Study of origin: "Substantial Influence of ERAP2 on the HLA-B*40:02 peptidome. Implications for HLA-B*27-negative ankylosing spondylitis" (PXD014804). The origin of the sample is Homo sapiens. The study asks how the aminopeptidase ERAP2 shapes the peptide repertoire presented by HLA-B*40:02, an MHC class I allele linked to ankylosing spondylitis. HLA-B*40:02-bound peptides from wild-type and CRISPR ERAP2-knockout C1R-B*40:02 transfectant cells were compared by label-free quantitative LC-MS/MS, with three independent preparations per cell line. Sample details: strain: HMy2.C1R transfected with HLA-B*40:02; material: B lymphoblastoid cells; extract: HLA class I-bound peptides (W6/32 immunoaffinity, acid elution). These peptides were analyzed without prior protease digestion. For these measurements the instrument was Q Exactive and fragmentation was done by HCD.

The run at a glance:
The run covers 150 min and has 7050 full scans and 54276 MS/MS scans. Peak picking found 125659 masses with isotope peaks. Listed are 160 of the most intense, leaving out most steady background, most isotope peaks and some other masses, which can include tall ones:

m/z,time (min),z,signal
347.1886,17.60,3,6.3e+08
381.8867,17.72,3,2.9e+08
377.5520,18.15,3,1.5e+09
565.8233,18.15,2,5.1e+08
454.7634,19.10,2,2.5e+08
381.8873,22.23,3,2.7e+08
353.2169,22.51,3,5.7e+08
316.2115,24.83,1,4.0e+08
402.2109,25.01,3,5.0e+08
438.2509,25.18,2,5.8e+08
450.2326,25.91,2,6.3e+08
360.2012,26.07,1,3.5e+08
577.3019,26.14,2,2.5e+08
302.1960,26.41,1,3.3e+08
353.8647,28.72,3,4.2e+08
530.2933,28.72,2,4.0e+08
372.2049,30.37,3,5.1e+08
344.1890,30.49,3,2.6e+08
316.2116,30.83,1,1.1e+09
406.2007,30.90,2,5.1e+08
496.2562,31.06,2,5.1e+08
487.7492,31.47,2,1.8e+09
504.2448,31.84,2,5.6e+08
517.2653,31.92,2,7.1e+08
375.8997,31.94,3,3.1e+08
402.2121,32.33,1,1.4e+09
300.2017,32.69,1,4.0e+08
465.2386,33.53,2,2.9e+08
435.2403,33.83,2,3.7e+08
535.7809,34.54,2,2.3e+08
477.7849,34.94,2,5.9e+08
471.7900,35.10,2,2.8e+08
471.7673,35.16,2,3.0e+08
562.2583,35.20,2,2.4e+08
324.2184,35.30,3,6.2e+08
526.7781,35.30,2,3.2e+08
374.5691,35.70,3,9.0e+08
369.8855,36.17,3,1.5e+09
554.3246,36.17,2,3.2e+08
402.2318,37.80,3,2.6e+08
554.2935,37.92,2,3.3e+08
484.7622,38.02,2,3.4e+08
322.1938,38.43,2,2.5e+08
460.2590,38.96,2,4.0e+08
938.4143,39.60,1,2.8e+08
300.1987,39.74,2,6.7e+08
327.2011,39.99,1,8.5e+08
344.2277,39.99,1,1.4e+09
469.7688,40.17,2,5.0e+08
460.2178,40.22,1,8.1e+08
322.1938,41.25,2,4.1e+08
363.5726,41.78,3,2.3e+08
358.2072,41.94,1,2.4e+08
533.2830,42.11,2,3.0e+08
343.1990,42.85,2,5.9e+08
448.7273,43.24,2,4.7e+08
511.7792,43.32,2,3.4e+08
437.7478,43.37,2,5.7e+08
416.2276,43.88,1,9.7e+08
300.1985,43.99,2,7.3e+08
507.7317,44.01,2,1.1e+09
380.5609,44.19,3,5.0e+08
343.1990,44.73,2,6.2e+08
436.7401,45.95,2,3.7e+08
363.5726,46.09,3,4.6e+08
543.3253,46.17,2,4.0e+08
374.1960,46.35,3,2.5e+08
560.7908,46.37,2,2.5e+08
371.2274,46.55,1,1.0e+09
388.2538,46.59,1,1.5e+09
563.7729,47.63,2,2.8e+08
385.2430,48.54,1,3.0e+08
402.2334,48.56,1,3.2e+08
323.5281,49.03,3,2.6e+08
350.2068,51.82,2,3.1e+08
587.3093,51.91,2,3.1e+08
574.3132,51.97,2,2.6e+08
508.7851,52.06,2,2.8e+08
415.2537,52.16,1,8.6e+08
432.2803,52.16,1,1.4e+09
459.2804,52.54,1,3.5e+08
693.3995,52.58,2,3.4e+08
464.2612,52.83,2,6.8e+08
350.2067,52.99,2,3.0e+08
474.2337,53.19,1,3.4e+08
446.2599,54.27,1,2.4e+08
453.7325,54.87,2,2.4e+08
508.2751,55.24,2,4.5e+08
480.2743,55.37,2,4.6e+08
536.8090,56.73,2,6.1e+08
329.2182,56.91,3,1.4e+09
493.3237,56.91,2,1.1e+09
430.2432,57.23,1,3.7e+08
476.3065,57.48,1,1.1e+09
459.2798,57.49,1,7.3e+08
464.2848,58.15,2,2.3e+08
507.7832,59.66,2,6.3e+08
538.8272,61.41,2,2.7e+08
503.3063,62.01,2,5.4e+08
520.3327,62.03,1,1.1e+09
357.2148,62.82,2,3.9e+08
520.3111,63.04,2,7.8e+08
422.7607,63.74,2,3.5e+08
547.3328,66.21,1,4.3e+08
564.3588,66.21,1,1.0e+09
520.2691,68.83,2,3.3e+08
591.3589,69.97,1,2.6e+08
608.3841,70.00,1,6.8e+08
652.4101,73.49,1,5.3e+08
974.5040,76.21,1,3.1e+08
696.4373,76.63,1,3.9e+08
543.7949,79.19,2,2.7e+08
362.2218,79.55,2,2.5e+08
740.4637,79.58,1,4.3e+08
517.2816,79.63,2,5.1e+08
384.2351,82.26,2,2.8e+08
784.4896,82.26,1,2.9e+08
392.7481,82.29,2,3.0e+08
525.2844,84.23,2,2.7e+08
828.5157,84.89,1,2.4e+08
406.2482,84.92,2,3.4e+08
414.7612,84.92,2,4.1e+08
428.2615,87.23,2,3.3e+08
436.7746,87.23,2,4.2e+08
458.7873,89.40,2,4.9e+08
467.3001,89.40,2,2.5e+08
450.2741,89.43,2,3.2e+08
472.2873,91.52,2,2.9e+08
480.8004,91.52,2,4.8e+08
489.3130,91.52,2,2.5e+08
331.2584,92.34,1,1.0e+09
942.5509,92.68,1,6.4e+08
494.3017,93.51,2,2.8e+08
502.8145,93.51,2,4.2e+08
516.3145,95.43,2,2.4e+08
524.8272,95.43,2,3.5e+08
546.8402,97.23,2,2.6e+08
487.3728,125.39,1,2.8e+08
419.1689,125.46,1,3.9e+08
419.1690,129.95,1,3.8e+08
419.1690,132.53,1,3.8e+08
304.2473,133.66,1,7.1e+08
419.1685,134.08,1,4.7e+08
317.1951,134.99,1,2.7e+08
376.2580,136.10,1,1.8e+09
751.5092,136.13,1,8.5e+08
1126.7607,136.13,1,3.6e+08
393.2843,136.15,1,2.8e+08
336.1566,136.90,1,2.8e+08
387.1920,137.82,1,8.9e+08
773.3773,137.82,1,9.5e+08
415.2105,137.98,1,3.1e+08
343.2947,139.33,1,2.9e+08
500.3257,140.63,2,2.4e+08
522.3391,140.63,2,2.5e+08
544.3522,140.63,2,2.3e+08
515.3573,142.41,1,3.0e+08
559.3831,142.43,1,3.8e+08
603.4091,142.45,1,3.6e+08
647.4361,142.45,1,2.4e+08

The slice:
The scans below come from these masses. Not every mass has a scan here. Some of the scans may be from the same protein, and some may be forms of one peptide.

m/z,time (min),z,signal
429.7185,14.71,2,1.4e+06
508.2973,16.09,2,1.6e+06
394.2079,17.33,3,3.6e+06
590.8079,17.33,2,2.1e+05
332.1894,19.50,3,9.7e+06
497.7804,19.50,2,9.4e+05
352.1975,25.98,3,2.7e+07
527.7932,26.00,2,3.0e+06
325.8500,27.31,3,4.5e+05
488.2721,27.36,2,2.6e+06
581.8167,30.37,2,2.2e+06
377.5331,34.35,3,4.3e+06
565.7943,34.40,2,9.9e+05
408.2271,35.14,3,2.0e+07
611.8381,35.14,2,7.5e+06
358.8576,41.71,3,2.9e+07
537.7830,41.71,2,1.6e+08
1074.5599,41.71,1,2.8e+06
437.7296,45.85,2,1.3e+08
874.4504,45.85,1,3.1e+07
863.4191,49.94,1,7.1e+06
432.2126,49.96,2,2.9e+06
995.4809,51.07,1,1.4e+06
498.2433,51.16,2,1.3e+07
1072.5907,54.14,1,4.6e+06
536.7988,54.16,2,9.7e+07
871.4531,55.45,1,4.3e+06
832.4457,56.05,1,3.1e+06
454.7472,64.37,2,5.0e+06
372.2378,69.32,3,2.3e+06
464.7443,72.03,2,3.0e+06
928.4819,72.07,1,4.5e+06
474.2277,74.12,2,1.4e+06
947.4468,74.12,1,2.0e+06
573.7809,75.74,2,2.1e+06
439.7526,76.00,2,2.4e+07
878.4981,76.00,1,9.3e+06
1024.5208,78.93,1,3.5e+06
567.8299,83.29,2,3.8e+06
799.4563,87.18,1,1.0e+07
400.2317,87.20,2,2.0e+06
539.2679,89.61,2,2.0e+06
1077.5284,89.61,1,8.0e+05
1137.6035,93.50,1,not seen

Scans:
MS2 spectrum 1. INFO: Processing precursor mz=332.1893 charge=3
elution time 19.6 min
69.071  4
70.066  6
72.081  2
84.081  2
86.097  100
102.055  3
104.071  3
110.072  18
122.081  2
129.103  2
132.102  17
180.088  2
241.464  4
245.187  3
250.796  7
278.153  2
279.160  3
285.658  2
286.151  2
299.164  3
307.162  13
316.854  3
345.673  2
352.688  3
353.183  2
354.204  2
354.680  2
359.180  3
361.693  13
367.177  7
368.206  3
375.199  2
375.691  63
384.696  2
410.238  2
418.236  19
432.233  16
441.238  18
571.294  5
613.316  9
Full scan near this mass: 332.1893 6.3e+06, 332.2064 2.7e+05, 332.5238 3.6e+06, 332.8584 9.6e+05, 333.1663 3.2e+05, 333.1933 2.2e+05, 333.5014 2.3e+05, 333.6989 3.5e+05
Possible peptides:
* REGGGRHII: 98%
Source protein: Protein PRRC2B (PRRC2B, Q5JSZ5)
Fragment assignments:
| m/z | ion |
|---|---|
| 86.097 | Imm-L/I |
| 102.055 | Imm-E |
| 110.072 | Imm-H |
| 132.102 | y1 |
| 245.187 | y2 |
| 286.151 | b2 |
| 307.162 | b6++ |
| 367.177 | b7-NH3++ |
| 375.691 | b7++ |
| 432.233 | b8++ |
| 613.316 | b6 |

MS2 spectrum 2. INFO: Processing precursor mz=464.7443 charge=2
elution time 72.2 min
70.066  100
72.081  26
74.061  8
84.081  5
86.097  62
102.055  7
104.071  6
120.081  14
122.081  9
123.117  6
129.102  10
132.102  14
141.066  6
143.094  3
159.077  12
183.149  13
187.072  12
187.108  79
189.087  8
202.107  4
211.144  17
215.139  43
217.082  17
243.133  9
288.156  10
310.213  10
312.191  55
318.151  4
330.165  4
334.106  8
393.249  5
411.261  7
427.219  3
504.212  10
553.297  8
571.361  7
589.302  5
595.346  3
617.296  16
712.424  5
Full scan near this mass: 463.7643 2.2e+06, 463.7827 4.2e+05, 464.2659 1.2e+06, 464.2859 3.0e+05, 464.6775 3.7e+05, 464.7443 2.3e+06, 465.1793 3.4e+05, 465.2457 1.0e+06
Possible peptides:
* GEM[Oxidation]VALPPV: 99%
Source protein: Kelch repeat and BTB domain-containing protein 2 (KBTBD2, Q8IY47)
Fragment assignments:
| m/z | ion |
|---|---|
| 70.066 | Imm-P |
| 72.081 | Imm-V |
| 86.097 | Imm-L/I |
| 102.055 | Imm-E |
| 159.077 | a2 |
| 183.149 | int(LP-CO) |
| 187.072 | b2 |
| 211.144 | int(LP) |
| 215.139 | y2 |
| 312.191 | y3 |
| 318.151 | int(M[Oxidation]VA) |
| 334.106 | b3 |
| 504.212 | b5 |
| 553.297 | b6-CH4SO |
| 589.302 | a6 |
| 617.296 | b6 |

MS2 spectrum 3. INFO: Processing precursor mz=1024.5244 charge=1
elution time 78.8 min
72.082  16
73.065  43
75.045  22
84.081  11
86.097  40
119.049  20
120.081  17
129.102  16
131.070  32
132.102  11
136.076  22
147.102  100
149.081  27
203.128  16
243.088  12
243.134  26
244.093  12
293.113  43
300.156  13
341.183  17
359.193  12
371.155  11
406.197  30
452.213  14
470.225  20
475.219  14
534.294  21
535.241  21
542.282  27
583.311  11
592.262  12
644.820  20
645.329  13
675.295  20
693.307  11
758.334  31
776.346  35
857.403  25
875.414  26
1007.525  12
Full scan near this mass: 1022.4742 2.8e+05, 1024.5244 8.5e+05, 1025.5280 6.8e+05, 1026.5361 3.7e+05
Possible peptides:
* YELEGTTVL: 99%
Source protein: Protein mono-ADP-ribosyltransferase PARP14 (PARP14, Q460N5)
Fragment assignments:
| m/z | ion |
|---|---|
| 72.082 | Imm-V |
| 86.097 | Imm-L/I |
| 132.102 | y1 |
| 136.076 | Imm-Y |
| 293.113 | b2 |
| 300.156 | int(LEG) |
| 359.193 | int(GTTV) |
| 406.197 | b3 |
| 535.241 | b4 |
| 592.262 | b5 |
| 675.295 | b6-H2O |
| 693.307 | b6 |
| 776.346 | b7-H2O |
| 875.414 | b8-H2O |

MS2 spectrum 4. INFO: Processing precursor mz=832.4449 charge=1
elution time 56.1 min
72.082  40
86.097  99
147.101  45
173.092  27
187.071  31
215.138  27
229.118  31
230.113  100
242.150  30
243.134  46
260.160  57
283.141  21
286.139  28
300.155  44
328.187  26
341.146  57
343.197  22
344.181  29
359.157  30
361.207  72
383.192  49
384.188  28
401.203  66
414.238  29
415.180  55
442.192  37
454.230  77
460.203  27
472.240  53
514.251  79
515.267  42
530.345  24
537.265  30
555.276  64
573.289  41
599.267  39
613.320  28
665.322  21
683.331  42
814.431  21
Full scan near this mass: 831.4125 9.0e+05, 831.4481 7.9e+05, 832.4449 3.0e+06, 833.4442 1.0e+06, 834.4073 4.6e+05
Possible peptides:
* GEITATQL: 99%
Source protein: M-phase inducer phosphatase 3 (CDC25C, P30307)
Fragment assignments:
| m/z | ion |
|---|---|
| 86.097 | Imm-L/I |
| 173.092 | int(TA) |
| 187.071 | b2 |
| 215.138 | int(IT) |
| 230.113 | int(TQ) |
| 242.150 | y2-H2O |
| 243.134 | int(EI) |
| 260.160 | y2 |
| 300.155 | b3 |
| 343.197 | y3-H2O |
| 344.181 | int(EIT) |
| 361.207 | y3 |
| 383.192 | b4-H2O |
| 401.203 | b4 |
| 414.238 | y4-H2O |
| 454.230 | b5-H2O |
| 472.240 | b5 |
| 555.276 | b6-H2O |
| 573.289 | b6 |
| 683.331 | b7-H2O |
| 814.431 | p-H2O |

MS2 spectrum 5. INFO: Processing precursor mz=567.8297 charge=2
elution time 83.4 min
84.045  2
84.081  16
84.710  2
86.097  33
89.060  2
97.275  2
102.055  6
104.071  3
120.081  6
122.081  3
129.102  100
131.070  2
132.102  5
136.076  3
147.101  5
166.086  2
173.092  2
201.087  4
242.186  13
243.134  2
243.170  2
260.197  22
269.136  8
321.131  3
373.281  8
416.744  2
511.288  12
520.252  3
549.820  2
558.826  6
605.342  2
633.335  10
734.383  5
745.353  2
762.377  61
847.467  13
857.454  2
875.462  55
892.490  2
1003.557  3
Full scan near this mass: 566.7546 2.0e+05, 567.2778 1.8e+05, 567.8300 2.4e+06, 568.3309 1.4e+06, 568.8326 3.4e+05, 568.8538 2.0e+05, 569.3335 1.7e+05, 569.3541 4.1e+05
Possible peptides:
* RDFTLELKL: 99%
Source protein: Guanylate-binding protein 4 (GBP4, Q96PP9) (or a close relative)
Fragment assignments:
| m/z | ion |
|---|---|
| 84.045 | Imm-E-H2O |
| 84.081 | Imm-K-NH3 |
| 86.097 | Imm-L/I |
| 102.055 | Imm-E |
| 120.081 | Imm-F |
| 132.102 | y1 |
| 242.186 | y2-H2O |
| 243.134 | int(LE) |
| 243.170 | y2-NH3 |
| 260.197 | y2 |
| 373.281 | y3 |
| 520.252 | b4 |
| 558.826 | p-H2O++ |
| 605.342 | a5 |
| 633.335 | b5 |
| 734.383 | a6 |
| 745.353 | b6-NH3 |
| 762.377 | b6 |
| 847.467 | a7 |
| 857.454 | b7-H2O |
| 875.462 | b7 |
| 1003.557 | b8 |

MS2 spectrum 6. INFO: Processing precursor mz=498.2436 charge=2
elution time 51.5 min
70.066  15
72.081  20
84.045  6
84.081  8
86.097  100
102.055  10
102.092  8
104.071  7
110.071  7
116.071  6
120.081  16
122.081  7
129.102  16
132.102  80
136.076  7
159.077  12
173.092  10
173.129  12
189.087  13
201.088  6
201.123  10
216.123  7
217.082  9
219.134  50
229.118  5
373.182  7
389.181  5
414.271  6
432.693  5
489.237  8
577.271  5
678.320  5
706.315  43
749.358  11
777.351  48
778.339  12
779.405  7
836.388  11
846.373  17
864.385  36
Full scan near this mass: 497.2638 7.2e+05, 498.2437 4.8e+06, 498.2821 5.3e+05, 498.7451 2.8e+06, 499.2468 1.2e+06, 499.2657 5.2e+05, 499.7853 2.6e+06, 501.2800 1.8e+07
Possible peptides:
* SERFGEASL: 99%
Source protein: Zinc finger and SCAN domain-containing protein 25 (ZSCAN25, Q6NSZ9)
Fragment assignments:
| m/z | ion |
|---|---|
| 84.045 | Imm-E-H2O |
| 86.097 | Imm-L/I |
| 102.055 | Imm-E |
| 120.081 | Imm-F |
| 132.102 | y1 |
| 159.077 | int(AS) |
| 173.092 | int(EA-CO) |
| 189.087 | a2 |
| 201.088 | int(EA) |
| 201.123 | y2-H2O |
| 217.082 | b2 |
| 219.134 | y2 |
| 373.182 | b3 |
| 389.181 | b7++ |
| 432.693 | b8++ |
| 489.237 | p-H2O++ |
| 577.271 | b5 |
| 678.320 | a6 |
| 706.315 | b6 |
| 749.358 | a7 |
| 777.351 | b7 |
| 779.405 | y7 |
| 836.388 | a8 |
| 846.373 | b8-H2O |
| 864.385 | b8 |

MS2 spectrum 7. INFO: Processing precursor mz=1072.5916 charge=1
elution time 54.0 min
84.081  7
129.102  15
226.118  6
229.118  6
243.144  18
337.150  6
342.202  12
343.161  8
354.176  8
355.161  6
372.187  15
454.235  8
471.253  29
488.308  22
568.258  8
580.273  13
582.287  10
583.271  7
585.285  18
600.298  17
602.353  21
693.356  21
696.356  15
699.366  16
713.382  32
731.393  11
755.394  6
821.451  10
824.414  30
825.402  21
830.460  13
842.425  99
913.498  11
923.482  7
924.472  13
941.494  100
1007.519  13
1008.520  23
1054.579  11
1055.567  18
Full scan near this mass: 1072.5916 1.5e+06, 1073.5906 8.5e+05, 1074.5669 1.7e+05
Possible peptides:
* IEVENKEVL: 99%
Source protein: Protein mono-ADP-ribosyltransferase PARP14 (PARP14, Q460N5)
Fragment assignments:
| m/z | ion |
|---|---|
| 84.081 | Imm-K-NH3 |
| 229.118 | int(EV) |
| 243.144 | int(NK) |
| 342.202 | b3 |
| 343.161 | int(VEN) |
| 354.176 | int(ENK-H2O) |
| 372.187 | int(ENK) |
| 471.253 | int(VENK) |
| 488.308 | y4 |
| 568.258 | b5-NH3 |
| 585.285 | b5 |
| 602.353 | y5 |
| 696.356 | b6-NH3 |
| 713.382 | b6 |
| 731.393 | y6 |
| 824.414 | b7-H2O |
| 825.402 | b7-NH3 |
| 830.460 | y7 |
| 842.425 | b7 |
| 913.498 | a8 |
| 923.482 | b8-H2O |
| 924.472 | b8-NH3 |
| 941.494 | b8 |
| 1054.579 | p-H2O |
| 1055.567 | p-NH3 |

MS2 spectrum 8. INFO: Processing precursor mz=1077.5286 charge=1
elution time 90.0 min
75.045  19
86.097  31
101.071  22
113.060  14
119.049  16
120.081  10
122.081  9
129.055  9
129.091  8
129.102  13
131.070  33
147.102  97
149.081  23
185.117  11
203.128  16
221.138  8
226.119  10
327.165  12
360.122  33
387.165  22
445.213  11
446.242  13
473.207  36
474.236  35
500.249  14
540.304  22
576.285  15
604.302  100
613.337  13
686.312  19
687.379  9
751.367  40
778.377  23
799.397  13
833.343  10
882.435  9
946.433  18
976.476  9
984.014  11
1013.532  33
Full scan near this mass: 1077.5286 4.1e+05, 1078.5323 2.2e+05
Possible peptides:
* TPQFPDM[Oxidation]IL: 99%
Source protein: Small ribosomal subunit protein RACK1 (RACK1, P63244)
Fragment assignments:
| m/z | ion |
|---|---|
| 86.097 | Imm-L/I |
| 101.071 | Imm-Q |
| 120.081 | Imm-F |
| 327.165 | b3 |
| 360.122 | int(PDM[Oxidation]) |
| 446.242 | a4 |
| 473.207 | int(PDM[Oxidation]I) |
| 474.236 | b4 |
| 540.304 | y5-CH4SO |
| 604.302 | y5 |
| 686.312 | b6 |
| 751.367 | y6 |
| 833.343 | b7 |
| 882.435 | b8-CH4SO |
| 946.433 | b8 |
| 976.476 | y8 |
| 1013.532 | p-CH4SO |

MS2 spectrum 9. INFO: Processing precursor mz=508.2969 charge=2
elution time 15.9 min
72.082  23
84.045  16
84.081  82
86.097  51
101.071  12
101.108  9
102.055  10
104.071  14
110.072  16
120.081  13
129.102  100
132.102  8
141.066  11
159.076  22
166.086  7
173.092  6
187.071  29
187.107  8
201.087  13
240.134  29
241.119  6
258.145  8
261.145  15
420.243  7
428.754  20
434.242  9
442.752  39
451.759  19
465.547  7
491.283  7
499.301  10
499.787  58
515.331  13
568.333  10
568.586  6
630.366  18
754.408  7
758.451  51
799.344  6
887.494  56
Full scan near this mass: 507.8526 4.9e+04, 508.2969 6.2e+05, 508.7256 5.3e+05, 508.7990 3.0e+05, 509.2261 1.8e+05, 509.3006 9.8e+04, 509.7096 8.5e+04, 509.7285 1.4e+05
Possible peptides:
* KEKDRQVL: 90%
* KEKDVQRL: 10%
Source protein: Squalene synthase (FDFT1, P37268)
Fragment assignments under the best match:
| m/z | ion |
|---|---|
| 72.082 | Imm-V |
| 84.045 | Imm-E-H2O |
| 84.081 | Imm-K-NH3 |
| 86.097 | Imm-L/I |
| 101.071 | Imm-Q |
| 101.108 | a1 |
| 102.055 | Imm-E |
| 132.102 | y1 |
| 240.134 | b2-H2O |
| 241.119 | b2-NH3 |
| 258.145 | b2 |
| 434.242 | b7-NH3++ |
| 442.752 | b7++ |
| 499.787 | p-NH3++ |
| 515.331 | y4 |
| 758.451 | y6 |
| 887.494 | y7 |

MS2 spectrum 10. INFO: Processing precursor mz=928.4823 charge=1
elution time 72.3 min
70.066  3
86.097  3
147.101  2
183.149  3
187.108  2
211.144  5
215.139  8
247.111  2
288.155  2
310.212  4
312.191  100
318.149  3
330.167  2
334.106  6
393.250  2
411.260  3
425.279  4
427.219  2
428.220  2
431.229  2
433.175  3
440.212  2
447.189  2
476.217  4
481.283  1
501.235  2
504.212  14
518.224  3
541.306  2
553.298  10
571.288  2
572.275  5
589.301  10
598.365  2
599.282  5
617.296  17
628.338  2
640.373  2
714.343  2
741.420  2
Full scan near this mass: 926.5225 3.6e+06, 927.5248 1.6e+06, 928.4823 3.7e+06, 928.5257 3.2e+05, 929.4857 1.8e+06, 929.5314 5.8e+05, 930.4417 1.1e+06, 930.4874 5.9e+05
Same neutral mass as scan 2, at another charge and at about the same time. Recurring here: that scan's b3, b5, b6, y2 and y3.
Possible peptides:
* GEM[Oxidation]VALPPV: 99%
Source protein: Kelch repeat and BTB domain-containing protein 2 (KBTBD2, Q8IY47)
Fragment assignments:
| m/z | ion |
|---|---|
| 70.066 | Imm-P |
| 86.097 | Imm-L/I |
| 183.149 | int(LP-CO) |
| 211.144 | int(LP) |
| 215.139 | y2 |
| 247.111 | int(M[Oxidation]V) |
| 312.191 | y3 |
| 318.149 | int(M[Oxidation]VA) |
| 334.106 | b3 |
| 425.279 | y4 |
| 431.229 | int(M[Oxidation]VAL) |
| 433.175 | b4 |
| 440.212 | b5-CH4SO |
| 447.189 | int(EM[Oxidation]VA) |
| 476.217 | a5 |
| 504.212 | b5 |
| 553.298 | b6-CH4SO |
| 589.301 | a6 |
| 599.282 | b6-H2O |
| 617.296 | b6 |
| 714.343 | b7 |

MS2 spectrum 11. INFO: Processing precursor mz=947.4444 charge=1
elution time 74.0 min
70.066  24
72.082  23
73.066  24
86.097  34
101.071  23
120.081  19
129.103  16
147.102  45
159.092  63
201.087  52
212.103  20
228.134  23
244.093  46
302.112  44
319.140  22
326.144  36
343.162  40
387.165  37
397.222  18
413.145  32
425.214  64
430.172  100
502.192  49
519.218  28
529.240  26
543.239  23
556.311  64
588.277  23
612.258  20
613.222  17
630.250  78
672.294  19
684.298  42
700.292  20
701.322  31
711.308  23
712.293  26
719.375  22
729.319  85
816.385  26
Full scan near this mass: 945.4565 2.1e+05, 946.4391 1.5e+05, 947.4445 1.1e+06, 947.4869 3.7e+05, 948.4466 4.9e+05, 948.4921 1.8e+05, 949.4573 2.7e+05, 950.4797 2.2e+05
Possible peptides:
* AEWDQVTV: 99%
Source protein: Ribosomal biogenesis protein LAS1L (LAS1L, Q9Y4W2)
Fragment assignments:
| m/z | ion |
|---|---|
| 72.082 | Imm-V |
| 101.071 | Imm-Q |
| 159.092 | Imm-W |
| 201.087 | b2 |
| 343.162 | int(DQV) |
| 387.165 | b3 |
| 430.172 | int(WDQ) |
| 502.192 | b4 |
| 529.240 | int(WDQV) |
| 613.222 | b5-NH3 |
| 630.250 | b5 |
| 701.322 | a6 |
| 711.308 | b6-H2O |
| 712.293 | b6-NH3 |
| 729.319 | b6 |

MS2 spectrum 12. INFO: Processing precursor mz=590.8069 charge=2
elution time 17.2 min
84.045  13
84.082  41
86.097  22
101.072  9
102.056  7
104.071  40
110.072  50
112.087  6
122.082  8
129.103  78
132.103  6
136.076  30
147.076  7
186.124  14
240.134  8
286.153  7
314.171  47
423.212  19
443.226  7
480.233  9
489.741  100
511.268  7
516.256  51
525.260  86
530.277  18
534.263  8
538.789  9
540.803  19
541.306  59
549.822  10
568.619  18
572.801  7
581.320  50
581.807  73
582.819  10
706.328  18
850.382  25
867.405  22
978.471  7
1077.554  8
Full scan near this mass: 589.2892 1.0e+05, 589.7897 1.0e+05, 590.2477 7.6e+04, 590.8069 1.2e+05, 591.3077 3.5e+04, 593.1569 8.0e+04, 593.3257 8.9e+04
Possible peptides:
* REHGPESGKAL: 99%
Source protein: Zinc finger and SCAN domain-containing protein 25 (ZSCAN25, Q6NSZ9)
Fragment assignments:
| m/z | ion |
|---|---|
| 84.045 | Imm-E-H2O |
| 84.082 | Imm-K-NH3 |
| 86.097 | Imm-L/I |
| 102.056 | Imm-E |
| 110.072 | Imm-H |
| 112.087 | Imm-R-NH3 |
| 132.103 | y1 |
| 186.124 | int(GK) |
| 286.153 | b2 |
| 423.212 | b3 |
| 480.233 | b4 |
| 489.741 | b9++ |
| 516.256 | b10-H2O++ |
| 525.260 | b10++ |
| 581.807 | p-H2O++ |
| 706.328 | b6 |
| 850.382 | b8 |
| 978.471 | b9 |

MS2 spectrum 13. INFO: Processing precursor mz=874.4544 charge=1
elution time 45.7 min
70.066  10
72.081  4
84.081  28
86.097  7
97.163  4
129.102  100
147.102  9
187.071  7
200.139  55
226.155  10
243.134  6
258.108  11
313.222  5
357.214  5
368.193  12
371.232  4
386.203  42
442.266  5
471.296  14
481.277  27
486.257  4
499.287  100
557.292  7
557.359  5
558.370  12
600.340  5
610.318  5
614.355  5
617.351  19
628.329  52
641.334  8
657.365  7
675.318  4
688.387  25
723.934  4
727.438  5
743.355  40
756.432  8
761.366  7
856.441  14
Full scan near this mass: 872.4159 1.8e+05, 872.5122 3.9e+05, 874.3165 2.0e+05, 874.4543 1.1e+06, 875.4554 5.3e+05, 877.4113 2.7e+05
Possible peptides:
* GEAKIEDL: 99%
Source protein: Nascent polypeptide-associated complex subunit alpha (NACA, Q13765) (or a close relative)
Fragment assignments:
| m/z | ion |
|---|---|
| 84.081 | Imm-K-NH3 |
| 86.097 | Imm-L/I |
| 187.071 | b2 |
| 200.139 | int(AK) |
| 243.134 | int(IE) |
| 258.108 | b3 |
| 313.222 | int(AKI) |
| 368.193 | b4-H2O |
| 371.232 | int(KIE) |
| 386.203 | b4 |
| 442.266 | int(EAKI) |
| 471.296 | a5 |
| 481.277 | b5-H2O |
| 486.257 | int(KIED) |
| 499.287 | b5 |
| 610.318 | b6-H2O |
| 617.351 | y5 |
| 628.329 | b6 |
| 688.387 | y6 |
| 743.355 | b7 |
| 856.441 | p-H2O |

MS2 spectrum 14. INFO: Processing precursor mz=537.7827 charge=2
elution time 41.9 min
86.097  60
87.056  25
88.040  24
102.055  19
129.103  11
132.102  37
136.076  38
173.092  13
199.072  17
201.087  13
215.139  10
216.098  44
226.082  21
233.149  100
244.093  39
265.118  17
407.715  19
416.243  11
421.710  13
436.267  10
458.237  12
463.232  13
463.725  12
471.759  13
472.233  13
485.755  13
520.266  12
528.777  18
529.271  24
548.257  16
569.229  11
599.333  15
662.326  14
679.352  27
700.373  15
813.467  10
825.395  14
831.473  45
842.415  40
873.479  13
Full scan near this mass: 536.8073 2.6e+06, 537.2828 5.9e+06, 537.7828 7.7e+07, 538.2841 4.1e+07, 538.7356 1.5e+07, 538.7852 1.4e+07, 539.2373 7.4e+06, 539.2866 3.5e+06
Possible peptides:
* NEGKHLYTL: 99%
Source protein: Small ribosomal subunit protein RACK1 (RACK1, P63244)
Fragment assignments:
| m/z | ion |
|---|---|
| 86.097 | Imm-L/I |
| 87.056 | a1 |
| 102.055 | Imm-E |
| 132.102 | y1 |
| 136.076 | Imm-Y |
| 215.139 | y2-H2O |
| 216.098 | a2 |
| 226.082 | b2-H2O |
| 233.149 | y2 |
| 244.093 | b2 |
| 265.118 | int(YT) |
| 416.243 | y7++ |
| 421.710 | b7++ |
| 436.267 | int(GKHL) |
| 463.232 | b8-H2O++ |
| 463.725 | b8-NH3++ |
| 471.759 | y8-H2O++ |
| 472.233 | b8++ |
| 528.777 | p-H2O++ |
| 529.271 | p-NH3++ |
| 548.257 | b5-H2O |
| 662.326 | b6-NH3 |
| 679.352 | b6 |
| 813.467 | y7-H2O |
| 825.395 | b7-NH3 |
| 831.473 | y7 |
| 842.415 | b7 |

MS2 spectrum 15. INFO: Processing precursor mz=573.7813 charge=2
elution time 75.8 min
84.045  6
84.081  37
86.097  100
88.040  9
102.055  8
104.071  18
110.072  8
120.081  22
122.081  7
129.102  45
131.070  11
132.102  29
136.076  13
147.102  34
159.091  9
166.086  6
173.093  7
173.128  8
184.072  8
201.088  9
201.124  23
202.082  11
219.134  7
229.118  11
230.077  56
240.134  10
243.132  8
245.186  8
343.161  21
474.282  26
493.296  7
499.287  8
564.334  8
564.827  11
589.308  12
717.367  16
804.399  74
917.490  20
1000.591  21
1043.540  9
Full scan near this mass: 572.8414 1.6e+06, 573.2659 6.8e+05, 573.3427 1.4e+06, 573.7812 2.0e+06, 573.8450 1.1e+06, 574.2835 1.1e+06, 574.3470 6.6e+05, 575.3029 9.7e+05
Possible peptides:
* NDISQDWRL: 99%
Source protein: Beta-glucuronidase (GUSB, P08236)
Fragment assignments:
| m/z | ion |
|---|---|
| 84.045 | Imm-Q-NH3 |
| 86.097 | Imm-L/I |
| 88.040 | Imm-D |
| 132.102 | y1 |
| 159.091 | Imm-W |
| 173.128 | int(IS-CO) |
| 201.124 | int(IS) |
| 202.082 | a2 |
| 229.118 | int(DI) |
| 230.077 | b2 |
| 343.161 | b3 |
| 474.282 | y3 |
| 589.308 | y4 |
| 717.367 | y5 |
| 804.399 | y6 |
| 917.490 | y7 |

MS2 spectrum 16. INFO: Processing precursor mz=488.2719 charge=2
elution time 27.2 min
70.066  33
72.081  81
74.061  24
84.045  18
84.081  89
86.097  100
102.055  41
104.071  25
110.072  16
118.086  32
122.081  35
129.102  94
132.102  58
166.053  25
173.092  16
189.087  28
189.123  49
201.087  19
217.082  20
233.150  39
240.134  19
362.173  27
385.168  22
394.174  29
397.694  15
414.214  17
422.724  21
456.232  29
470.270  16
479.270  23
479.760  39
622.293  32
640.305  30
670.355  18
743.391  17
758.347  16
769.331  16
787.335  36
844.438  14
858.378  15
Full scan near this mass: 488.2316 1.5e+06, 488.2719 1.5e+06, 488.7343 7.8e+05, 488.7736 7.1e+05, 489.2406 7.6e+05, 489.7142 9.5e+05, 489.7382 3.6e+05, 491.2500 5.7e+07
Possible peptides:
* KEKVEETL: 85%
Source protein: Probable ATP-dependent RNA helicase DDX49 (DDX49, Q9Y6V7)
Fragment assignments:
| m/z | ion |
|---|---|
| 72.081 | Imm-V |
| 74.061 | Imm-T |
| 84.045 | Imm-E-H2O |
| 84.081 | Imm-K-NH3 |
| 86.097 | Imm-L/I |
| 102.055 | Imm-E |
| 132.102 | y1 |
| 233.150 | y2 |
| 240.134 | b2-H2O |
| 414.214 | b7-NH3++ |
| 422.724 | b7++ |
| 479.270 | p-H2O++ |
| 479.760 | p-NH3++ |
| 743.391 | b6 |
| 844.438 | b7 |

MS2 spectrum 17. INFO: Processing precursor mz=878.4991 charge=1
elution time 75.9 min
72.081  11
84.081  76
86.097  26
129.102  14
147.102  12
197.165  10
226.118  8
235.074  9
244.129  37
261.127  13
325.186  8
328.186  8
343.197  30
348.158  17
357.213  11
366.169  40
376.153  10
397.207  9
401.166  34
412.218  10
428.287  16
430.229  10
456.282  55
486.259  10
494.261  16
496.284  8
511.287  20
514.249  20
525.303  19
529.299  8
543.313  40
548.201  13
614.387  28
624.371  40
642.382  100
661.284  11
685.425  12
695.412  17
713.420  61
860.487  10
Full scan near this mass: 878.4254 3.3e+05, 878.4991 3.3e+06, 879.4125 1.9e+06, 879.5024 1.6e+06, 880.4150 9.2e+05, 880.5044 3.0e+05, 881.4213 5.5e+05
Possible peptides:
* KDVLSVAF: 99%
Source protein: Small ribosomal subunit protein RACK1 (RACK1, P63244)
Fragment assignments:
| m/z | ion |
|---|---|
| 72.081 | Imm-V |
| 84.081 | Imm-K-NH3 |
| 86.097 | Imm-L/I |
| 244.129 | b2 |
| 328.186 | int(DVL) |
| 343.197 | b3 |
| 428.287 | a4 |
| 456.282 | b4 |
| 525.303 | b5-H2O |
| 543.313 | b5 |
| 614.387 | a6 |
| 624.371 | b6-H2O |
| 642.382 | b6 |
| 685.425 | a7 |
| 695.412 | b7-H2O |
| 713.420 | b7 |
| 860.487 | p-H2O |

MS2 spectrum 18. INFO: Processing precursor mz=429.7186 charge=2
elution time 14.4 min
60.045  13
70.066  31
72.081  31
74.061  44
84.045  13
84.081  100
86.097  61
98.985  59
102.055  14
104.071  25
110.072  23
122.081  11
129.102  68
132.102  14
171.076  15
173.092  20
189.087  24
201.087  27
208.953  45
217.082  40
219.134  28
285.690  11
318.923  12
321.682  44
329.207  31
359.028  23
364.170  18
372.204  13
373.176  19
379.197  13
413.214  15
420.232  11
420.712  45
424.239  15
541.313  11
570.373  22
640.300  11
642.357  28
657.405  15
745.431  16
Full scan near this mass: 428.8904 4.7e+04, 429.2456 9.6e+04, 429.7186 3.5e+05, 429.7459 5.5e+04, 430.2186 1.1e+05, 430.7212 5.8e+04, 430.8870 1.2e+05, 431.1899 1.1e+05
Possible peptides:
* TDTKGHSL: 99%
Source protein: Protein mono-ADP-ribosyltransferase PARP14 (PARP14, Q460N5)
Fragment assignments:
| m/z | ion |
|---|---|
| 60.045 | Imm-S |
| 74.061 | a1 |
| 84.081 | Imm-K-NH3 |
| 86.097 | Imm-L/I |
| 110.072 | Imm-H |
| 132.102 | y1 |
| 189.087 | a2 |
| 217.082 | b2 |
| 219.134 | y2 |
| 321.682 | y6++ |
| 364.170 | b7++ |
| 379.197 | y7++ |
| 413.214 | y4 |
| 420.712 | p-H2O++ |
| 541.313 | y5 |
| 640.300 | b6 |
| 642.357 | y6 |

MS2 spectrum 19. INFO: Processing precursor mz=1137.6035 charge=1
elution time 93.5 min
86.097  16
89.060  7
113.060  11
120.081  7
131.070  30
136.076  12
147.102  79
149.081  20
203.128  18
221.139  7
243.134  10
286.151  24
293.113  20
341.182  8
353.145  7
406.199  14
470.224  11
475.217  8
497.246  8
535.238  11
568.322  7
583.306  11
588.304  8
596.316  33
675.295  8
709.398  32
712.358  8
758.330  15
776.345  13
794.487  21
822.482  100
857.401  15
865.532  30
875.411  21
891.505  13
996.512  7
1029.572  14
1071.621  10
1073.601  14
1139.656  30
Relative to scan 3, this peptide measures about 113.08 Da heavier. Recurring here: that scan's b2, b3 and b4.
Possible peptides:
* YELEGTTVLL: 85%
Source protein: Protein mono-ADP-ribosyltransferase PARP14 (PARP14, Q460N5)
Fragment assignments:
| m/z | ion |
|---|---|
| 86.097 | Imm-L/I |
| 136.076 | Imm-Y |
| 293.113 | b2 |
| 406.199 | b3 |
| 535.238 | b4 |
| 675.295 | b6-H2O |
| 776.345 | b7-H2O |
| 875.411 | b8-H2O |

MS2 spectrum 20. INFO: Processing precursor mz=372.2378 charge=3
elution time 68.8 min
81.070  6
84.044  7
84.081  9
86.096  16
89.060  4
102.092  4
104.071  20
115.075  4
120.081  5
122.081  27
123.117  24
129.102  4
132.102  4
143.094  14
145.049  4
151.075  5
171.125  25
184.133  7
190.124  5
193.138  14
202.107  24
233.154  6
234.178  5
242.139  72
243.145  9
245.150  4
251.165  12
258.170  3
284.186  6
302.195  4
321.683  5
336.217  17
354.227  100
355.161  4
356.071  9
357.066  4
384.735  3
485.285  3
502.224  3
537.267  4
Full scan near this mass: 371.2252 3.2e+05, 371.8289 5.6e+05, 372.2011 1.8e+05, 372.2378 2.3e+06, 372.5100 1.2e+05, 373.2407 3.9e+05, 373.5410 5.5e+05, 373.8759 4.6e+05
Possible peptides: not identified

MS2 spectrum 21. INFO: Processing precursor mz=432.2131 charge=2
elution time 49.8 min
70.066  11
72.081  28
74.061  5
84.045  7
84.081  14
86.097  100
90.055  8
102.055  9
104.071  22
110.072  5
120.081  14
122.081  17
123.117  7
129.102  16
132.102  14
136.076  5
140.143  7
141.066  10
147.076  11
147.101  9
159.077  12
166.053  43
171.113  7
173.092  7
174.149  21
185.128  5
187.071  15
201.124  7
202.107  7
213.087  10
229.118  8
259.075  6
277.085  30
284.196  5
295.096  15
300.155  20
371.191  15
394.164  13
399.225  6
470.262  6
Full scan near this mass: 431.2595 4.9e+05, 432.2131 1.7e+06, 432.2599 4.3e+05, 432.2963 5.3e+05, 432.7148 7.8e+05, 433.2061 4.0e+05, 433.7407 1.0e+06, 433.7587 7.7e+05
Possible peptides:
* ADIAVVEM[Oxidation]: 99%
Source protein: Mitogen-activated protein kinase kinase kinase 5 (MAP3K5, Q99683)
Fragment assignments:
| m/z | ion |
|---|---|
| 72.081 | Imm-V |
| 84.045 | Imm-E-H2O |
| 86.097 | Imm-L/I |
| 102.055 | Imm-E |
| 159.077 | a2 |
| 166.053 | y1 |
| 171.113 | int(AV) |
| 185.128 | int(IA) |
| 187.071 | b2 |
| 201.124 | int(DI-CO) |
| 229.118 | int(DI) |
| 277.085 | y2-H2O |
| 284.196 | int(IAV) |
| 295.096 | y2 |
| 300.155 | b3 |
| 371.191 | b4 |
| 394.164 | y3 |
| 399.225 | int(DIAV) |
| 470.262 | b5 |

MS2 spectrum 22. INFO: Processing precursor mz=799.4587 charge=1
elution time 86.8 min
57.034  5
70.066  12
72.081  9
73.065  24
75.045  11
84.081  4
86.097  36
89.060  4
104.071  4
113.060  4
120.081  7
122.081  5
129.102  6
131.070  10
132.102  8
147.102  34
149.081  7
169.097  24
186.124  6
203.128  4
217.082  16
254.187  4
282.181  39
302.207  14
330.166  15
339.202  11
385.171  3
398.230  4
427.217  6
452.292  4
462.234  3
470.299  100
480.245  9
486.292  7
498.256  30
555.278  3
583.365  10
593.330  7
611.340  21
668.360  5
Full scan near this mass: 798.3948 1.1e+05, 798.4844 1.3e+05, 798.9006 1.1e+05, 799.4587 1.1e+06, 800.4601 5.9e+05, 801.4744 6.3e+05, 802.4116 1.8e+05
Possible peptides:
* SELPALGI: 99%
Source protein: Ribosomal biogenesis protein LAS1L (LAS1L, Q9Y4W2)
Fragment assignments:
| m/z | ion |
|---|---|
| 70.066 | Imm-P |
| 86.097 | Imm-L/I |
| 132.102 | y1 |
| 169.097 | int(PA) |
| 217.082 | b2 |
| 282.181 | int(LPA) |
| 302.207 | y3 |
| 330.166 | b3 |
| 339.202 | int(PALG) |
| 427.217 | b4 |
| 470.299 | y5 |
| 480.245 | b5-H2O |
| 498.256 | b5 |
| 593.330 | b6-H2O |
| 611.340 | b6 |
| 668.360 | b7 |

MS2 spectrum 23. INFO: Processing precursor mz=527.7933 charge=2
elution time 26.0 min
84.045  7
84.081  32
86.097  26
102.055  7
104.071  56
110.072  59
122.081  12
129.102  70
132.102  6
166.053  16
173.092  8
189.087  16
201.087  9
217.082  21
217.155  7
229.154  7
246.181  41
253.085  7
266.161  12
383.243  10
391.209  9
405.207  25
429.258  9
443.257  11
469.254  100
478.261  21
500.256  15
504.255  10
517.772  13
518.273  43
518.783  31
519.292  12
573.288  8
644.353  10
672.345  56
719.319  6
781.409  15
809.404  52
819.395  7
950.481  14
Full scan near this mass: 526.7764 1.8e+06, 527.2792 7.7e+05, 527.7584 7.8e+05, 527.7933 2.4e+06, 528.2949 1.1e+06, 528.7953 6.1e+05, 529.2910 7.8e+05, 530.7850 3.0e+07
Possible peptides:
* REAFPAHKV: 99%
Source protein: Kelch-like protein 26 (KLHL26, Q53HC5)
Fragment assignments:
| m/z | ion |
|---|---|
| 84.045 | Imm-E-H2O |
| 84.081 | Imm-K-NH3 |
| 102.055 | Imm-E |
| 110.072 | Imm-H |
| 173.092 | int(EA-CO) |
| 201.087 | int(EA) |
| 229.154 | y2-NH3 |
| 246.181 | y2 |
| 266.161 | int(HK) |
| 383.243 | y3 |
| 405.207 | b7++ |
| 469.254 | b8++ |
| 504.255 | b4 |
| 518.783 | p-H2O++ |
| 644.353 | a6 |
| 672.345 | b6 |
| 781.409 | a7 |
| 809.404 | b7 |

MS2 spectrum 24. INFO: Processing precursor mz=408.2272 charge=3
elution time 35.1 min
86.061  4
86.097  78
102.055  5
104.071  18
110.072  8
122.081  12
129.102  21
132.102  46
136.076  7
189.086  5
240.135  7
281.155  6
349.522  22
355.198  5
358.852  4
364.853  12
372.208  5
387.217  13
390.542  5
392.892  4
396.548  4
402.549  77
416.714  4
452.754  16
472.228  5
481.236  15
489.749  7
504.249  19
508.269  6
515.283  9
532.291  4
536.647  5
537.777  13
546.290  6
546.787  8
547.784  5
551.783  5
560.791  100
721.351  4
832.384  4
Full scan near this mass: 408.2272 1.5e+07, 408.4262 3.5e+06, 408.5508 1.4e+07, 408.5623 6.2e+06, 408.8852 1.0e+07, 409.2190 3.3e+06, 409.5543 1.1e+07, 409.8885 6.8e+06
Possible peptides:
* KEKGYDKELL: 90%
Source protein: 5'-nucleotidase domain-containing protein 1 (NT5DC1, Q5TFE4)
Fragment assignments:
| m/z | ion |
|---|---|
| 86.097 | Imm-L/I |
| 102.055 | Imm-E |
| 132.102 | y1 |
| 136.076 | Imm-Y |
| 240.135 | b2-H2O |
| 402.549 | p-NH3+++ |
| 416.714 | b7-NH3++ |
| 481.236 | b8-NH3++ |
| 489.749 | b8++ |
| 537.777 | b9-NH3++ |
| 546.290 | b9++ |
| 546.787 | b9++ 13C |
| 721.351 | b6 |

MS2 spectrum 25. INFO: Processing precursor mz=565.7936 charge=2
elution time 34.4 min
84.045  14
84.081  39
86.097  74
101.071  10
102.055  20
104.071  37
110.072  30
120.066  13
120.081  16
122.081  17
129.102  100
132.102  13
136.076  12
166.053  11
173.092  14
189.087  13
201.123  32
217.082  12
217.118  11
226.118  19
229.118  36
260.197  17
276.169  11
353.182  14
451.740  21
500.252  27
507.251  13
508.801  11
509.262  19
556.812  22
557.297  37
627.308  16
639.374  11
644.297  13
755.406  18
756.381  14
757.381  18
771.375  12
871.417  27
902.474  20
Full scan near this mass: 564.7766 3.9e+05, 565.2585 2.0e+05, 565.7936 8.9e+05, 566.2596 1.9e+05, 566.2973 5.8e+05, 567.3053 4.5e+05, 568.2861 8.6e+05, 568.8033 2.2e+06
Possible peptides:
* VEFKHDDKL: 99%
Source protein: Protein transport protein Sec24D (SEC24D, O94855)
Fragment assignments:
| m/z | ion |
|---|---|
| 84.045 | Imm-E-H2O |
| 84.081 | Imm-K-NH3 |
| 86.097 | Imm-L/I |
| 102.055 | Imm-E |
| 110.072 | Imm-H |
| 120.081 | Imm-F |
| 132.102 | y1 |
| 201.123 | a2 |
| 229.118 | b2 |
| 260.197 | y2 |
| 451.740 | y7++ |
| 500.252 | b8++ |
| 627.308 | y5 |
| 755.406 | y6 |
| 902.474 | y7 |

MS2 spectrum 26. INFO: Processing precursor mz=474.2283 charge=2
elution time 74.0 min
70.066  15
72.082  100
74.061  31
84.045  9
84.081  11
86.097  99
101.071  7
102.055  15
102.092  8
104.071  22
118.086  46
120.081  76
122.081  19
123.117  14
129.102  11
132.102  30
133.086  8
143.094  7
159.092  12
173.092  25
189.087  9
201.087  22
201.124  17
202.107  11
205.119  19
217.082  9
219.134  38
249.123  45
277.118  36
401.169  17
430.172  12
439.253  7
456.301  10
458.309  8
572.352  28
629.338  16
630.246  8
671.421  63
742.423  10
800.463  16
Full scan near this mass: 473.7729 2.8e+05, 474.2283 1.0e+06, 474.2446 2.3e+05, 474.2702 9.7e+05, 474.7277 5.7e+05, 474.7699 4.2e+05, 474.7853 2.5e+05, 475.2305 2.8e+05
Possible peptides:
* AEWDQVTV: 98%
Source protein: Ribosomal biogenesis protein LAS1L (LAS1L, Q9Y4W2)
Fragment assignments:
| m/z | ion |
|---|---|
| 72.082 | Imm-V |
| 74.061 | Imm-T |
| 84.045 | Imm-E-H2O |
| 101.071 | Imm-Q |
| 102.055 | Imm-E |
| 118.086 | y1 |
| 159.092 | Imm-W |
| 173.092 | a2 |
| 201.087 | b2 |
| 201.124 | y2-H2O |
| 219.134 | y2 |
| 430.172 | int(WDQ) |
| 630.246 | b5 |

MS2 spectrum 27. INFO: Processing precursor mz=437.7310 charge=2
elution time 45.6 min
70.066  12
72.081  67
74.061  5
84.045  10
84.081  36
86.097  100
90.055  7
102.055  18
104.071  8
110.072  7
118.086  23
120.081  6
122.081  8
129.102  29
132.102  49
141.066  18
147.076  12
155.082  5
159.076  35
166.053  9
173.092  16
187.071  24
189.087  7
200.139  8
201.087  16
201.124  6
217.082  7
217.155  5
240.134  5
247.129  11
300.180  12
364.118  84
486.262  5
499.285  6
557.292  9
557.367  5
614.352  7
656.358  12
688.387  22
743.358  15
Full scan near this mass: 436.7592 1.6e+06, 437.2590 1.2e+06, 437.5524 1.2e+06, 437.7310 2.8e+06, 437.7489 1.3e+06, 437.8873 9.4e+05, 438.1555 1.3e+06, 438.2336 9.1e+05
Same neutral mass as scan 13, in a different charge state and at about the same time. The peaks in common include that scan's b2, b5, b7 and y6.
Possible peptides:
* GEAKIEDL: 90%
Source protein: Nascent polypeptide-associated complex subunit alpha (NACA, Q13765) (or a close relative)
Fragment assignments:
| m/z | ion |
|---|---|
| 84.045 | Imm-E-H2O |
| 84.081 | Imm-K-NH3 |
| 86.097 | Imm-L/I |
| 102.055 | Imm-E |
| 132.102 | y1 |
| 159.076 | a2 |
| 187.071 | b2 |
| 247.129 | y2 |
| 499.285 | b5 |
| 688.387 | y6 |
| 743.358 | b7 |

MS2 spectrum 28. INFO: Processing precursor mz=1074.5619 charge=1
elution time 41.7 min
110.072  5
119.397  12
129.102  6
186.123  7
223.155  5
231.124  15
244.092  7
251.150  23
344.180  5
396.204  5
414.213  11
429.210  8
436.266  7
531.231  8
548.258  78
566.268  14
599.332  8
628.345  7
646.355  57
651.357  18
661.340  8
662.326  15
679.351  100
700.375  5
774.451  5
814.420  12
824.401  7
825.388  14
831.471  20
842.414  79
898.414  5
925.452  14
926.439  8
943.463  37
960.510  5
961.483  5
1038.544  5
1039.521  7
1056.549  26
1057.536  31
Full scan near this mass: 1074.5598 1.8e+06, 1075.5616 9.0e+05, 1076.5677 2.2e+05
Same neutral mass as scan 14, in a different charge state and at about the same time. Recurring here: that scan's b2, b6, b7 and y7.
Possible peptides:
* NEGKHLYTL: 99%
Source protein: Small ribosomal subunit protein RACK1 (RACK1, P63244)
Fragment assignments:
| m/z | ion |
|---|---|
| 110.072 | Imm-H |
| 186.123 | int(GK) |
| 223.155 | int(HL-CO) |
| 244.092 | b2 |
| 251.150 | int(HL) |
| 414.213 | int(HLY) |
| 429.210 | b4 |
| 436.266 | int(GKHL) |
| 548.258 | b5-H2O |
| 566.268 | b5 |
| 628.345 | y5-H2O |
| 646.355 | y5 |
| 651.357 | a6 |
| 661.340 | b6-H2O |
| 662.326 | b6-NH3 |
| 679.351 | b6 |
| 774.451 | y6 |
| 814.420 | a7 |
| 824.401 | b7-H2O |
| 825.388 | b7-NH3 |
| 831.471 | y7 |
| 842.414 | b7 |
| 925.452 | b8-H2O |
| 926.439 | b8-NH3 |
| 943.463 | b8 |
| 960.510 | y8 |
| 1056.549 | p-H2O |
| 1057.536 | p-NH3 |

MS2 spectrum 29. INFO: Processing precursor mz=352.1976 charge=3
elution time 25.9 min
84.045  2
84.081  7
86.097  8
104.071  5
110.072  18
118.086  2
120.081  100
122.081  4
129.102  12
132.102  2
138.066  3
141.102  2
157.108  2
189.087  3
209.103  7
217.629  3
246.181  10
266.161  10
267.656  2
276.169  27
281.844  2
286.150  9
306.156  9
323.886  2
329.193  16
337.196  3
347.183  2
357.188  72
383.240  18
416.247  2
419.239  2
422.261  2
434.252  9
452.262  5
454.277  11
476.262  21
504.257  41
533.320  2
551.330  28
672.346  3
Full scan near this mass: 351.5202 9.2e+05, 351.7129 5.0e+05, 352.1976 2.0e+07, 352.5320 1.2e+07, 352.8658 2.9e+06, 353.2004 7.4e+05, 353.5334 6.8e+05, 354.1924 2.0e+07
The same neutral mass as scan 23, in a different charge state and at about the same time. The peaks in common include that scan's b4, b6, y2 and y3.
Possible peptides:
* REAFPAHKV: 99%
Source protein: Kelch-like protein 26 (KLHL26, Q53HC5)
Fragment assignments:
| m/z | ion |
|---|---|
| 84.045 | Imm-E-H2O |
| 84.081 | Imm-K-NH3 |
| 110.072 | Imm-H |
| 118.086 | y1 |
| 120.081 | Imm-F |
| 209.103 | int(AH) |
| 246.181 | y2 |
| 266.161 | int(HK) |
| 267.656 | y5-NH3++ |
| 276.169 | y5++ |
| 286.150 | b2 |
| 306.156 | int(PAH) |
| 329.193 | a3 |
| 337.196 | int(AHK) |
| 357.188 | b3 |
| 383.240 | y3 |
| 434.252 | int(PAHK) |
| 454.277 | y4 |
| 476.262 | a4 |
| 504.257 | b4 |
| 551.330 | y5 |
| 672.346 | b6 |

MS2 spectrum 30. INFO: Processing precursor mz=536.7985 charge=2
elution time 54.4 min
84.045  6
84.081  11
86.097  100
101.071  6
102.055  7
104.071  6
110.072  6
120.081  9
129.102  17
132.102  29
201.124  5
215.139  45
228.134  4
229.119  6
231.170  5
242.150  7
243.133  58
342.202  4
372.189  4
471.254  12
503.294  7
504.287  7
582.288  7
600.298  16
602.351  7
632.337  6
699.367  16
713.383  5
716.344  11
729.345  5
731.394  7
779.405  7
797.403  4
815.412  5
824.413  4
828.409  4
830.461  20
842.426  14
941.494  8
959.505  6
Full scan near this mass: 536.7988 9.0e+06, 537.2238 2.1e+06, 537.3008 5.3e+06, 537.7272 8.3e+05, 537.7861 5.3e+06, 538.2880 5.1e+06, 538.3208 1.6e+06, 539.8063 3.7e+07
The same neutral mass as scan 7, in a different charge state and at about the same time. Recurring here: that scan's b3, b6, b7, b8, y5, y6 and y7.
Possible peptides:
* IEVENKEVL: 99%
Source protein: Protein mono-ADP-ribosyltransferase PARP14 (PARP14, Q460N5)
Fragment assignments:
| m/z | ion |
|---|---|
| 84.045 | Imm-E-H2O |
| 84.081 | Imm-K-NH3 |
| 86.097 | Imm-L/I |
| 102.055 | Imm-E |
| 132.102 | y1 |
| 201.124 | int(EV-CO) |
| 215.139 | a2 |
| 229.119 | int(EV) |
| 231.170 | y2 |
| 243.133 | b2 |
| 342.202 | b3 |
| 372.189 | int(ENK) |
| 471.254 | b8++ |
| 602.351 | y5 |
| 713.383 | b6 |
| 731.394 | y6 |
| 824.413 | b7-H2O |
| 830.461 | y7 |
| 842.426 | b7 |
| 941.494 | b8 |
| 959.505 | y8 |

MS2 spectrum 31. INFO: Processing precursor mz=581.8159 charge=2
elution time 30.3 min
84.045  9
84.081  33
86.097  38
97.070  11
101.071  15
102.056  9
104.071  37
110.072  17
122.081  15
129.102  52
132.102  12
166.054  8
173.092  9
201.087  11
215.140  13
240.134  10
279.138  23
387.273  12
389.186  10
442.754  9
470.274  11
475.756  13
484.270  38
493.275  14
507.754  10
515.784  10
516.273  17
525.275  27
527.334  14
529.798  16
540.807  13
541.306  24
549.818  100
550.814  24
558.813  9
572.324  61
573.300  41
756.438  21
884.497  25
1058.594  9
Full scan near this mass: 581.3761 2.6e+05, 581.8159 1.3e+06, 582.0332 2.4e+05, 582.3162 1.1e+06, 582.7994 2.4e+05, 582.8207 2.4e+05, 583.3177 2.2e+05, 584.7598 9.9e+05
Possible peptides:
* REKLTQQM[Oxidation]I: 99%
Source protein: Rho-associated protein kinase 2 (ROCK2, O75116)
Fragment assignments:
| m/z | ion |
|---|---|
| 84.045 | Imm-E-H2O |
| 84.081 | Imm-K-NH3 |
| 86.097 | Imm-L/I |
| 101.071 | Imm-Q |
| 102.056 | Imm-E |
| 132.102 | y1 |
| 215.140 | y2-CH4SO |
| 279.138 | y2 |
| 389.186 | y3-H2O |
| 442.754 | b7++ |
| 507.754 | b8-NH3++ |
| 516.273 | b8++ |
| 527.334 | b4 |
| 549.818 | p-CH4SO++ |
| 573.300 | p-NH3++ |
| 756.438 | b6 |
| 884.497 | b7 |

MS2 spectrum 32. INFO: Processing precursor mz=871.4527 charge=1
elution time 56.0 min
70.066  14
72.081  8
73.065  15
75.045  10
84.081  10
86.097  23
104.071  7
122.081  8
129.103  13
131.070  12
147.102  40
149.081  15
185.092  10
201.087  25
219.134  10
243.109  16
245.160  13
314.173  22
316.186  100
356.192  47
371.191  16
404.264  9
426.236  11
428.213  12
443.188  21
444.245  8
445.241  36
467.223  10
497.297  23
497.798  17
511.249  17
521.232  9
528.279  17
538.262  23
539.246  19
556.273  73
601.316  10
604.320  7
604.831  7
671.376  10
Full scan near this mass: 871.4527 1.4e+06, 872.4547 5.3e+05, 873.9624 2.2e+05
Possible peptides:
* AELGGQPSL: 99%
Source protein: Puratrophin-1 (PLEKHG4, Q58EX7)
Fragment assignments:
| m/z | ion |
|---|---|
| 70.066 | Imm-P |
| 86.097 | Imm-L/I |
| 185.092 | int(PS) |
| 201.087 | b2 |
| 219.134 | y2 |
| 243.109 | int(GGQ) |
| 314.173 | b3 |
| 316.186 | y3 |
| 356.192 | int(LGGQ) |
| 371.191 | b4 |
| 426.236 | y4-H2O |
| 428.213 | b5 |
| 444.245 | y4 |
| 528.279 | a6 |
| 538.262 | b6-H2O |
| 539.246 | b6-NH3 |
| 556.273 | b6 |
| 671.376 | y7 |

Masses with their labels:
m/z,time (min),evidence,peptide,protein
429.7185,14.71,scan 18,TDTKGHSL,PARP14
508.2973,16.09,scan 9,KEKDRQVL,FDFT1
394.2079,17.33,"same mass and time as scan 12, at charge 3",REHGPESGKAL,ZSCAN25
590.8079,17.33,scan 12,REHGPESGKAL,ZSCAN25
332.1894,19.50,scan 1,REGGGRHII,PRRC2B
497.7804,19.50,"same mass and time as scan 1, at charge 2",REGGGRHII,PRRC2B
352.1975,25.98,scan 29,REAFPAHKV,KLHL26
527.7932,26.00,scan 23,REAFPAHKV,KLHL26
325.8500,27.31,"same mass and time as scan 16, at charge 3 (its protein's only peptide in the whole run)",KEKVEETL,DDX49 (rests on one peptide)
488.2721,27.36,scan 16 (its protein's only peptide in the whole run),KEKVEETL,DDX49 (rests on one peptide)
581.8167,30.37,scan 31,REKLTQQM[Oxidation]I,ROCK2
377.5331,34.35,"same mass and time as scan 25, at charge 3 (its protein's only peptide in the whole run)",VEFKHDDKL,SEC24D (rests on one peptide)
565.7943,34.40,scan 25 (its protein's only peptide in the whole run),VEFKHDDKL,SEC24D (rests on one peptide)
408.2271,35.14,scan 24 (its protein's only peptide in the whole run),KEKGYDKELL,NT5DC1 (rests on one peptide)
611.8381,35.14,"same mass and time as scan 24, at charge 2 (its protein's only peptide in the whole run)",KEKGYDKELL,NT5DC1 (rests on one peptide)
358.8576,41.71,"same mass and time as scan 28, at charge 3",NEGKHLYTL,RACK1
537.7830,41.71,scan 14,NEGKHLYTL,RACK1
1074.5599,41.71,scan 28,NEGKHLYTL,RACK1
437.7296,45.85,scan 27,GEAKIEDL,NACA (or a close relative)
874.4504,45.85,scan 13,GEAKIEDL,NACA (or a close relative)
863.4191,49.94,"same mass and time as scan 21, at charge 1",ADIAVVEM[Oxidation],MAP3K5
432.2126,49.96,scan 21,ADIAVVEM[Oxidation],MAP3K5
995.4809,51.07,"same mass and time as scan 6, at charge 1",SERFGEASL,ZSCAN25
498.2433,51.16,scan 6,SERFGEASL,ZSCAN25
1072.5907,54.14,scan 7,IEVENKEVL,PARP14
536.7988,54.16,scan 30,IEVENKEVL,PARP14
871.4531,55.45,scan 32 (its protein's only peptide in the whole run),AELGGQPSL,PLEKHG4 (rests on one peptide)
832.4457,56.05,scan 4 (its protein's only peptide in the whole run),GEITATQL,CDC25C (rests on one peptide)
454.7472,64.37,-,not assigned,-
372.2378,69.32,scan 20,not assigned,-
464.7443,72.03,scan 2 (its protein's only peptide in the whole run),GEM[Oxidation]VALPPV,KBTBD2 (rests on one peptide)
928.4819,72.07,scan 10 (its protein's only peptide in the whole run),GEM[Oxidation]VALPPV,KBTBD2 (rests on one peptide)
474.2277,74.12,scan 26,AEWDQVTV,LAS1L
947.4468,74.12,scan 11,AEWDQVTV,LAS1L
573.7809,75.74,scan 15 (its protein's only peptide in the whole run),NDISQDWRL,GUSB (rests on one peptide)
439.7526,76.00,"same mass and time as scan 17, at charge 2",KDVLSVAF,RACK1
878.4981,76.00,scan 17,KDVLSVAF,RACK1
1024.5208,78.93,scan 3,YELEGTTVL,PARP14
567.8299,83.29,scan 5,RDFTLELKL,GBP4 (or a close relative)
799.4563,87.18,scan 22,SELPALGI,LAS1L
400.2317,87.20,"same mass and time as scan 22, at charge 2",SELPALGI,LAS1L
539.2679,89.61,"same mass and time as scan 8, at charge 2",TPQFPDM[Oxidation]IL,RACK1
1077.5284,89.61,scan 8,TPQFPDM[Oxidation]IL,RACK1
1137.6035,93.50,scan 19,YELEGTTVLL,PARP14

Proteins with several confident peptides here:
- Scans 3, 7, 18, 19 and 30: 4 peptides of Protein mono-ADP-ribosyltransferase PARP14 (PARP14, Q460N5). These scans cover residues 568-577, 601-609 and 1586-1593 of its 1801 residues.
- Scans 6 and 12: 2 peptides of Zinc finger and SCAN domain-containing protein 25 (ZSCAN25, Q6NSZ9). These scans cover residues 103-113 and 293-301 of its 544 residues.
- Scans 8, 14, 17 and 28: 3 peptides of Small ribosomal subunit protein RACK1 (RACK1, P63244). These scans cover residues 24-32, 106-113 and 222-230 of its 317 residues.
- Scans 11, 22 and 26: 2 peptides of Ribosomal biogenesis protein LAS1L (LAS1L, Q9Y4W2). These scans cover residues 49-56 and 404-411 of its 734 residues.